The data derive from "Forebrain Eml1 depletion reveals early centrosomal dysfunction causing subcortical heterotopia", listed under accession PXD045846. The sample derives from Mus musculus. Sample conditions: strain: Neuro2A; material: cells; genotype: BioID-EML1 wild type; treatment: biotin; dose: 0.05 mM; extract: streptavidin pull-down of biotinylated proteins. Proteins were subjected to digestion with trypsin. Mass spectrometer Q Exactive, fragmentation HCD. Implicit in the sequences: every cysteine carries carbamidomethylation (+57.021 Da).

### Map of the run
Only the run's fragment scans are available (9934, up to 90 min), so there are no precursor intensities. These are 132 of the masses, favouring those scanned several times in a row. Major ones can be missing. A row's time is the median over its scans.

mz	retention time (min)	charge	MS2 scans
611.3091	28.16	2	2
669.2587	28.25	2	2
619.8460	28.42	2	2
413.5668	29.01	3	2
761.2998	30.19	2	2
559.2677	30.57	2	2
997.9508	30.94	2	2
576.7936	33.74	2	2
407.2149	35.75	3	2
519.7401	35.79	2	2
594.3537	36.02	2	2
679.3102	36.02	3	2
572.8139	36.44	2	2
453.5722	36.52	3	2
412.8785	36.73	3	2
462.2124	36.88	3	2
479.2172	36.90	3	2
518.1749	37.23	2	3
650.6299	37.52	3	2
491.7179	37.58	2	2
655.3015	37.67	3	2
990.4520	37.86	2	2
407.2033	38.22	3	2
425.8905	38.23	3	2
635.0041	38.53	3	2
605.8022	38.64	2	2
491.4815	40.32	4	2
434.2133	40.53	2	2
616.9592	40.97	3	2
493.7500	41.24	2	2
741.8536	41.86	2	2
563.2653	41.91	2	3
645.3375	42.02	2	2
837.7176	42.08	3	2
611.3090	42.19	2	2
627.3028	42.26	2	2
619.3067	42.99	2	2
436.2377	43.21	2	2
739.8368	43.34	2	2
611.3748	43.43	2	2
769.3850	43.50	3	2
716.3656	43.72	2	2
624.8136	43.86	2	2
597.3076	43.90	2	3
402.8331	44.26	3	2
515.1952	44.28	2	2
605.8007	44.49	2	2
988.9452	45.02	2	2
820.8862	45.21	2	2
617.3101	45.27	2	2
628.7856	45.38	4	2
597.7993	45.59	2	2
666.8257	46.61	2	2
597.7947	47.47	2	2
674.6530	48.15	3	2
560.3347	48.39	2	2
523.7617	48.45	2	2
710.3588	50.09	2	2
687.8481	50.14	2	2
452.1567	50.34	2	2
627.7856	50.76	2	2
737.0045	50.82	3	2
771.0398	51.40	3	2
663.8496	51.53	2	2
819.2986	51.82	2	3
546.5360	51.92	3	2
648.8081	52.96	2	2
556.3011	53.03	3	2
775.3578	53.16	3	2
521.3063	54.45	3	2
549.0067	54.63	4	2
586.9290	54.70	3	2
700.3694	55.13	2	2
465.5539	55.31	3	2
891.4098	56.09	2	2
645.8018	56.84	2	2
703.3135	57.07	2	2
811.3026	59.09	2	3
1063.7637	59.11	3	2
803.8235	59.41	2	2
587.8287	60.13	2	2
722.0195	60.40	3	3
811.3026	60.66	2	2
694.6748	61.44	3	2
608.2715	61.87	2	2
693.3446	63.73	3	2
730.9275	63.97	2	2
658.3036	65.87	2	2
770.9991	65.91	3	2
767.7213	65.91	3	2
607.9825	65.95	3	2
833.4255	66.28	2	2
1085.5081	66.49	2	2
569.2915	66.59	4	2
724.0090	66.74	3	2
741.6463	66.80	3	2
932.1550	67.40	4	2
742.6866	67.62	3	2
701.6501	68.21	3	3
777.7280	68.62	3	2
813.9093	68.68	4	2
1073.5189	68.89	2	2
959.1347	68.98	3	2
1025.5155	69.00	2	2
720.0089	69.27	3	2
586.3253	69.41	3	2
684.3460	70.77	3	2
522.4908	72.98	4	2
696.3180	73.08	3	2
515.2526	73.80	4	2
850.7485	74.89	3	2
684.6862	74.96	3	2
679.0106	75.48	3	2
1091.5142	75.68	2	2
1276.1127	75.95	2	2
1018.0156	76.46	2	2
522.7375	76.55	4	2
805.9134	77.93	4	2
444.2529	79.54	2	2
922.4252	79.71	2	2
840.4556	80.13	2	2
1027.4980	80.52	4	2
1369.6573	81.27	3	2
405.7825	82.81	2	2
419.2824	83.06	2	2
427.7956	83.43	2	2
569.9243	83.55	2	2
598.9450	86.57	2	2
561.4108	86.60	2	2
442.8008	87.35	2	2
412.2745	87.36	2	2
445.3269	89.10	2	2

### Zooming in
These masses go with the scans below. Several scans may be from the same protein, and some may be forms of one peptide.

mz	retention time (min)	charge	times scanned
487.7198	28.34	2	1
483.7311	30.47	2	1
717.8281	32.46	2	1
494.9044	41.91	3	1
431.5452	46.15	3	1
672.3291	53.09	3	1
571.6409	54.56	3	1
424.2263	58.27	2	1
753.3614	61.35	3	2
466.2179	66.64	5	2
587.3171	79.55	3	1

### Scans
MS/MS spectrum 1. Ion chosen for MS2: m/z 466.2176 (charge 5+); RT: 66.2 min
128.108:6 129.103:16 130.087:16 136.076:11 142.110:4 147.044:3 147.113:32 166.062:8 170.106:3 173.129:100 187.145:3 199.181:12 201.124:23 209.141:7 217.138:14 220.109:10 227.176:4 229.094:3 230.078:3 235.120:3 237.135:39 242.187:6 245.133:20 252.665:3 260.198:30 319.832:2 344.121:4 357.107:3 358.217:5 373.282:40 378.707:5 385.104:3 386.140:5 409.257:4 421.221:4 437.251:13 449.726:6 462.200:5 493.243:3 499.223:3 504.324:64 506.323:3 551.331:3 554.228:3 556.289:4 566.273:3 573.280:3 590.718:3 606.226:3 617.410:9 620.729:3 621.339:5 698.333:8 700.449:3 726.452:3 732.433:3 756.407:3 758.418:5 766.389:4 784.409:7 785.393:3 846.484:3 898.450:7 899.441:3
Peak annotations: no assignments
First choice: unidentified

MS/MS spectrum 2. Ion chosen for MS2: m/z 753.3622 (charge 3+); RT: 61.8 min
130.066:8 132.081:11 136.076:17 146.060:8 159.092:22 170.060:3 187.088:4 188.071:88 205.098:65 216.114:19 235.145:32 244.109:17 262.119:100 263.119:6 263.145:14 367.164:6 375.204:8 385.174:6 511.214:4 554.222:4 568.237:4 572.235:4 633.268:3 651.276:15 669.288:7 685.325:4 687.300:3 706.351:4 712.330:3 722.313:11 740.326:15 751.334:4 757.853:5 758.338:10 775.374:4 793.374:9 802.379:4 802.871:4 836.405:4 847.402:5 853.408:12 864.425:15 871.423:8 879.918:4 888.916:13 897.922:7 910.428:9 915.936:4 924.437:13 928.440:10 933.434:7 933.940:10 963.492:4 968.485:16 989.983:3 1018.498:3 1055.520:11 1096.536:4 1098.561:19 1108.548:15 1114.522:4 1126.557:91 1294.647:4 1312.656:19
Peak annotations:
ion	m/z
y1	205.10
y2	262.12
y3	375.20
b8	968.49
b9	1055.52
b10	1126.56
b12	1294.65
y1-H2O	187.09
y2-H2O	244.11
y12-H2O	1114.52
b10-H2O	1108.55
b15-H2O²⁺	775.37
b17-H2O²⁺	847.40
b18-H2O²⁺	897.92
b19-H2O²⁺	933.43
b19-NH3²⁺	933.94
b20-H2O²⁺	989.98
b21-H2O²⁺	1018.50
a2	235.15
a10	1098.56
internal PATD	385.17
imm(Y)	136.08
imm(W)	159.09
First choice: YVLTGRYDSAPATDGSGTALGW
Probability correct: 0.90
From: Streptavidin (P22629, Streptomyces avidinii), a common contaminant

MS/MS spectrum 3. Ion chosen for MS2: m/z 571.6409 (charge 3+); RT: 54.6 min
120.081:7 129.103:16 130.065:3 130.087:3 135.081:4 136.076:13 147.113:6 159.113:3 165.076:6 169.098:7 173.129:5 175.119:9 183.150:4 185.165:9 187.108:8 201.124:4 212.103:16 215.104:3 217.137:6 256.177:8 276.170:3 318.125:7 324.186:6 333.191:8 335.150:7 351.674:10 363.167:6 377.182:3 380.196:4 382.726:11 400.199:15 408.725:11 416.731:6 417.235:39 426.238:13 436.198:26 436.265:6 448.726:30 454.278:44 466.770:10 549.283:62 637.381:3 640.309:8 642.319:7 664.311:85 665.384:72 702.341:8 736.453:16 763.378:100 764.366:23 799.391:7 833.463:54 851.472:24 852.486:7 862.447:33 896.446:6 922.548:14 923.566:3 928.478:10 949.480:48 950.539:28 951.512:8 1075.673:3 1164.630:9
Peak annotations:
ion	m/z
y1	175.12
y2	335.15
y3	436.20
y4	549.28
y5	664.31
y6	763.38
y7	862.45
y8	949.48
b2	256.18
b4	454.28
b5²⁺	276.17
b6²⁺	333.19
b7²⁺	382.73
b8	851.47
b8²⁺	426.24
b9	950.54
b11	1164.63
y2-NH3	318.13
b2-NH3²⁺	120.08
b4-H2O	436.27
b6-H2O²⁺	324.19
b8-H2O	833.46
b8-H2O²⁺	417.24
b9-H2O²⁺	466.77
a9	922.55
internal VS-CO	159.11
internal VS-H2O	169.10
internal VS	187.11
internal PN	212.10
internal VD	215.10
First choice: RVPTPNVSVVDLTCR
Probability correct: 0.99
From: Glyceraldehyde-3-phosphate dehydrogenase (Gapdh, P16858) (or a close relative)

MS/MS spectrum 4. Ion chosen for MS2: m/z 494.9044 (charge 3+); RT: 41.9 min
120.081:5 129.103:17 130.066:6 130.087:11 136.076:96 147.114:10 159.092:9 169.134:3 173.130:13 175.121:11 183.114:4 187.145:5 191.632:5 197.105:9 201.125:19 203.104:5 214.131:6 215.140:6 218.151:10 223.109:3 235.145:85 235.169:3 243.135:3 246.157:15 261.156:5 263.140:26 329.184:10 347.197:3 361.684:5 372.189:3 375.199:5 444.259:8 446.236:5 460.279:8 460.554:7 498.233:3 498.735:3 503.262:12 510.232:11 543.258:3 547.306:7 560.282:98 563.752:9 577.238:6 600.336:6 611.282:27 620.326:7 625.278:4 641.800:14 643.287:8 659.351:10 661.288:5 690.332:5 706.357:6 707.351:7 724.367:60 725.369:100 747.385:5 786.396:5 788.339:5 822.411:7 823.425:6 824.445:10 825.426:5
Peak annotations:
ion	m/z
y1	175.12
y2	246.16
y3	375.20
y4	446.24
y5	503.26
y6	560.28
y7	659.35
y8	822.41
b2	203.10
b6	661.29
y6-NH3	543.26
b6-H2O	643.29
imm(Y)	136.08
imm(W)	159.09
First choice: TTWSGQYVGGAEAR
Probability correct: 0.99
From: Streptavidin (P22629, Streptomyces avidinii), a common contaminant

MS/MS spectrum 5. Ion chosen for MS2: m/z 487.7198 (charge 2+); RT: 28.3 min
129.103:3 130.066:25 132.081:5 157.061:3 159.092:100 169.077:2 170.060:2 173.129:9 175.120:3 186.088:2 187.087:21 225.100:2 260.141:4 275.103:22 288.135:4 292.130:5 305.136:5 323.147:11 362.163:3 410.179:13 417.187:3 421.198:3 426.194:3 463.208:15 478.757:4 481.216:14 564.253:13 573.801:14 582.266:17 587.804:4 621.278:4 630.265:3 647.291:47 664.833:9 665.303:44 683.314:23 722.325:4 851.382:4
Peak annotations:
ion	m/z
y2	292.13
b2	186.09
b3	323.15
b4	410.18
b5	481.22
b6	582.27
b7	683.31
b3-H2O	305.14
b5-H2O	463.21
b6-H2O	564.25
b7-H2O	665.30
b8-H2O	851.38
b8-H2O²⁺	426.19
internal HS	225.10
internal TW-CO	260.14
internal TW	288.14
imm(W)	159.09
First choice: NAHSATTWS
Probability correct: 0.99
From: Streptavidin (P22629, Streptomyces avidinii), a common contaminant

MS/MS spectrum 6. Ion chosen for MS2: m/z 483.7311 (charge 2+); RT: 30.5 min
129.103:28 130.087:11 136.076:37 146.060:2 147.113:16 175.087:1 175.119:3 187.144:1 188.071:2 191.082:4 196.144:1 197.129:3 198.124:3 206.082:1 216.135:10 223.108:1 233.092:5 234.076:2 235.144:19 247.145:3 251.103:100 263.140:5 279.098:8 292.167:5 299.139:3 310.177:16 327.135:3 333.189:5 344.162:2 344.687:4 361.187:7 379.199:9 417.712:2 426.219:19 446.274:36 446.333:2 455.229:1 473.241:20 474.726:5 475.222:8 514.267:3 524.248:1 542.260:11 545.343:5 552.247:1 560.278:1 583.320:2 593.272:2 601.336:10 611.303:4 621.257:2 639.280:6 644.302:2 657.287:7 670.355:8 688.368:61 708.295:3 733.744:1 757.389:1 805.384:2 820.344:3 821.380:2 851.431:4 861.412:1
Peak annotations:
ion	m/z
y1	147.11
y2	310.18
y3	473.24
y4	601.34
y5	688.37
y5²⁺	344.69
y6	851.43
y6²⁺	426.22
b2	279.10
b5	657.29
y1-H2O	129.10
y1-NH3	130.09
y2-H2O	292.17
y3-H2O	455.23
y5-H2O	670.36
b5-H2O	639.28
a2	251.10
precursor-H2O²⁺	474.73
precursor-NH3²⁺	475.22
internal SK-H2O	198.12
internal SK	216.14
internal YY-CO	299.14
internal YY	327.14
internal YSK-H2O	361.19
internal YSK	379.20
internal YSKY	542.26
imm(Y)	136.08
First choice: DYSKYYK
Probability correct: 0.99
From: Keratin, type I cytoskeletal 10 (KRT10, P13645, Homo sapiens) (or a close relative), a common contaminant

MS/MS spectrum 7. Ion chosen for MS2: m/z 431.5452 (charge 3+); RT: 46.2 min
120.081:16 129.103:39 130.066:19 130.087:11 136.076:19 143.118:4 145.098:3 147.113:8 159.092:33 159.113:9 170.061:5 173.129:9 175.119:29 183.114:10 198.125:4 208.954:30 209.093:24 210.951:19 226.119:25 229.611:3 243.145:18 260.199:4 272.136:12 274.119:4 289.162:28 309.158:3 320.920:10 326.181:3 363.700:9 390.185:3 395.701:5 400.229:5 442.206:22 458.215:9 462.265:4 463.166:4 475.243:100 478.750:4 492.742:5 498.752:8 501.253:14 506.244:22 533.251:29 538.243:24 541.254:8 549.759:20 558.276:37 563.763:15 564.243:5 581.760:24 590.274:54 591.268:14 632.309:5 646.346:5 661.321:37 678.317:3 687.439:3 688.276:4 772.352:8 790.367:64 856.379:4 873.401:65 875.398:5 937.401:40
Peak annotations:
ion	m/z
y1	175.12
y2	289.16
y3	475.24
y4	661.32
y5	790.37
y6	937.40
y7²⁺	533.25
y8²⁺	590.27
b5	632.31
y2-NH3	272.14
y3-NH3	458.22
y3-NH3²⁺	229.61
y5-H2O	772.35
y6-CH4SO	873.40
y7-CH4SO²⁺	501.25
y8-CH4SO²⁺	558.28
y8-NH3²⁺	581.76
internal NK	243.15
internal M[Oxidation]EW	463.17
imm(W)	159.09
First choice: INKM[Oxidation]EWWNR
Probability correct: 0.99
From: Nuclear migration protein nudC (Nudc, O35685)

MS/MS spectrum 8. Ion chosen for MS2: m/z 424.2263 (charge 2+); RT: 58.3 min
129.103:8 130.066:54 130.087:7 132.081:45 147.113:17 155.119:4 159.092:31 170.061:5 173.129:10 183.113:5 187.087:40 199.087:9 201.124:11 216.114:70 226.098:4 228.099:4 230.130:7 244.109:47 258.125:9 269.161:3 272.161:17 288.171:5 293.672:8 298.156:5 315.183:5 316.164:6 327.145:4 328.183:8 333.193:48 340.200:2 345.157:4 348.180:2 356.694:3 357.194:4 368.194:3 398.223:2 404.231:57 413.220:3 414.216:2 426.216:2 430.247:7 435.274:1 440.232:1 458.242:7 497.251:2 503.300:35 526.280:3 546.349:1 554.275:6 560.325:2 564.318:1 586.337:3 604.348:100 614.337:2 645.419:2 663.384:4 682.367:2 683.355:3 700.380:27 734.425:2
Peak annotations:
ion	m/z
y1	147.11
y2	333.19
y3	404.23
y4	503.30
y5	604.35
b2	244.11
b3	345.16
y1-H2O	129.10
y1-NH3	130.09
y2-H2O	315.18
y2-NH3	316.16
y5-H2O	586.34
y5-H2O²⁺	293.67
b2-H2O	226.10
b3-H2O	327.15
b4-H2O	426.22
b5-H2O	497.25
a2	216.11
internal TV-CO	173.13
internal TV-H2O	183.11
internal TV	201.12
internal AW-CO	230.13
internal AW	258.13
internal TVA	272.16
internal VAW	357.19
internal WTVA	458.24
imm(W)	159.09
First choice: GWTVAWK
Probability correct: 0.99
From: Streptavidin (P22629, Streptomyces avidinii), a common contaminant

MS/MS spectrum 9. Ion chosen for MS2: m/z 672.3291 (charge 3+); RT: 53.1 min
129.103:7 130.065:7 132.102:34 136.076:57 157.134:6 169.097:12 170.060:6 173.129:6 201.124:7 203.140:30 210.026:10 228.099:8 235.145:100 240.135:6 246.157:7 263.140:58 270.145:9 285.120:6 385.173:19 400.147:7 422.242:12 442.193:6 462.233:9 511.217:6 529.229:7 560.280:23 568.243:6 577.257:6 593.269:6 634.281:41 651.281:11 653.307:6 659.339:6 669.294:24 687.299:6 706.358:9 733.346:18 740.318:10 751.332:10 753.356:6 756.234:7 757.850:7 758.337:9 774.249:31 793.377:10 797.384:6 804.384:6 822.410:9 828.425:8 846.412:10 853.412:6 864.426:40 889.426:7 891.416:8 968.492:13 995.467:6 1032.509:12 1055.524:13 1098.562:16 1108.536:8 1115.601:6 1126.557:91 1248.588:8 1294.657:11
Against scan 2, the neutral mass is about 243.10 Da lighter. Recurring here: that scan's b8, b9, b10 and b12. Moved by the same mass: that scan's y3 to 132.10 (y1 here).
Peak annotations:
ion	m/z
y1	132.10
y2	203.14
y10	889.43
b2	263.14
b8	968.49
b9	1055.52
b10	1126.56
b12	1294.66
b10-H2O	1108.54
a2	235.15
a10	1098.56
internal AP	169.10
internal APA	240.14
internal PAT	270.15
internal PATD	385.17
internal PATDG	442.19
internal PATDGS	529.23
imm(Y)	136.08
First choice: YVLTGRYDSAPATDGSGTAL
Probability correct: 0.90
From: Streptavidin (P22629, Streptomyces avidinii), a common contaminant

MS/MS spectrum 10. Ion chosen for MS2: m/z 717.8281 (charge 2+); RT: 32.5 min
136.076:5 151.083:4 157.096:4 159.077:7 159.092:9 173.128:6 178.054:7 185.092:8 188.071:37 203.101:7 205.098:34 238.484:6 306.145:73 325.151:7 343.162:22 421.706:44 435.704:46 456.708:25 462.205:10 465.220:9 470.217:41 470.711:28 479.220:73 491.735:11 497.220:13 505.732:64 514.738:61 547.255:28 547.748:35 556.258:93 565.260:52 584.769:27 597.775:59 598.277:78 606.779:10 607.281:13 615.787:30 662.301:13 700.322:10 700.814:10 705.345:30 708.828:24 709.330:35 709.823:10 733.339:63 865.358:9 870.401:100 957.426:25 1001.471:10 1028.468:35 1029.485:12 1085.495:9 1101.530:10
Peak annotations:
ion	m/z
y1	205.10
y2	306.15
y5	565.26
b5	662.30
b6	733.34
b7	870.40
b7²⁺	435.70
b8	957.43
b8²⁺	479.22
b9	1028.47
b9²⁺	514.74
b11²⁺	615.79
y5-H2O	547.26
b8-H2O²⁺	470.22
b8-NH3²⁺	470.71
b9-H2O²⁺	505.73
b10-H2O²⁺	556.26
b11-H2O²⁺	606.78
a6	705.35
precursor-H2O²⁺	708.83
internal SA	159.08
internal TT-H2O	185.09
internal TT	203.10
imm(Y)	136.08
imm(W)	159.09
b11-H2O²⁺ M+1	607.28
precursor-H2O²⁺ M+1	709.33
First choice: NNYRNAHSATTW
Probability correct: 0.99
From: Streptavidin (P22629, Streptomyces avidinii), a common contaminant

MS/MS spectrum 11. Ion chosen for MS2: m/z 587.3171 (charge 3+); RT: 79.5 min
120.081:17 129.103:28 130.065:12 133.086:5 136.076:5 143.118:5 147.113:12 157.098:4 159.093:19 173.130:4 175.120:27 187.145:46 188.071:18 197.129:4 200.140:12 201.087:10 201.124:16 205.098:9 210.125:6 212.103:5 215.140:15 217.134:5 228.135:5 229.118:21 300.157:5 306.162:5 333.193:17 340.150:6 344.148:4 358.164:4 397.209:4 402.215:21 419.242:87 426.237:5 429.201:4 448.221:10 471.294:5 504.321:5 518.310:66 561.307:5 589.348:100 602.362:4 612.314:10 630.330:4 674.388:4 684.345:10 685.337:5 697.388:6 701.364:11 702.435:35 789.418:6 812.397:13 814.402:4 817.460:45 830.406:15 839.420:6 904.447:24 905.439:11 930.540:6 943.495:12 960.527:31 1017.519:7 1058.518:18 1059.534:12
Peak annotations:
ion	m/z
y1	175.12
y3	419.24
y3²⁺	210.13
y4	518.31
y5	589.35
y6	702.44
y7	817.46
y8	930.54
b5	630.33
b6	701.36
b7	830.41
b8	943.50
b9	1058.52
y3-NH3	402.22
b5-H2O	612.31
b7-H2O	812.40
internal TL-CO	187.15
internal VP	197.13
internal AE	201.09
internal LD-CO	201.12
internal TL	215.14
internal LD	229.12
internal DLA	300.16
internal ELD-H2O	340.15
internal ELD	358.16
internal AELD	429.20
imm(F)	120.08
imm(W)	159.09
First choice: WTQTLAELDLAVPFR
Probability correct: 0.99
From: Nuclear migration protein nudC (Nudc, O35685)
Probably co-isolated: GVINDILDWK, charge 2, m/z 586.82; its peaks: y1 147.11, b2 157.10, y2 333.19, y3 448.22, y4 561.31, y5 674.39, y6 789.42

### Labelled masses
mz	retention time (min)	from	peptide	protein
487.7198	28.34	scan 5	NAHSATTWS	Streptavidin (P22629) of Streptomyces avidinii, a contaminant
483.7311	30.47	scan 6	DYSKYYK	KRT10 of Homo sapiens (or a close relative), a contaminant
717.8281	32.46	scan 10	NNYRNAHSATTW	Streptavidin (P22629) of Streptomyces avidinii, a contaminant
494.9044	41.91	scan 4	TTWSGQYVGGAEAR	Streptavidin (P22629) of Streptomyces avidinii, a contaminant
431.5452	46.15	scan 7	INKM[Oxidation]EWWNR	Nudc
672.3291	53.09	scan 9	YVLTGRYDSAPATDGSGTAL	Streptavidin (P22629) of Streptomyces avidinii, a contaminant
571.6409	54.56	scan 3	RVPTPNVSVVDLTCR	Gapdh (or a close relative)
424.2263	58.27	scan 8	GWTVAWK	Streptavidin (P22629) of Streptomyces avidinii, a contaminant
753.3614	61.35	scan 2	YVLTGRYDSAPATDGSGTALGW	Streptavidin (P22629) of Streptomyces avidinii, a contaminant
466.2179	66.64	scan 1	not assigned	-
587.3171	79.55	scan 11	WTQTLAELDLAVPFR	Nudc

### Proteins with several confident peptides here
- Scans 2, 4, 5, 8, 9 and 10: 6 peptides of Streptavidin (P22629, Streptomyces avidinii), a common contaminant. These scans cover residues 78-127 of its 183 residues.
- Scans 7 and 11: 2 peptides of Nuclear migration protein nudC (Nudc, O35685). These scans cover residues 175-189 and 249-257 of its 332 residues.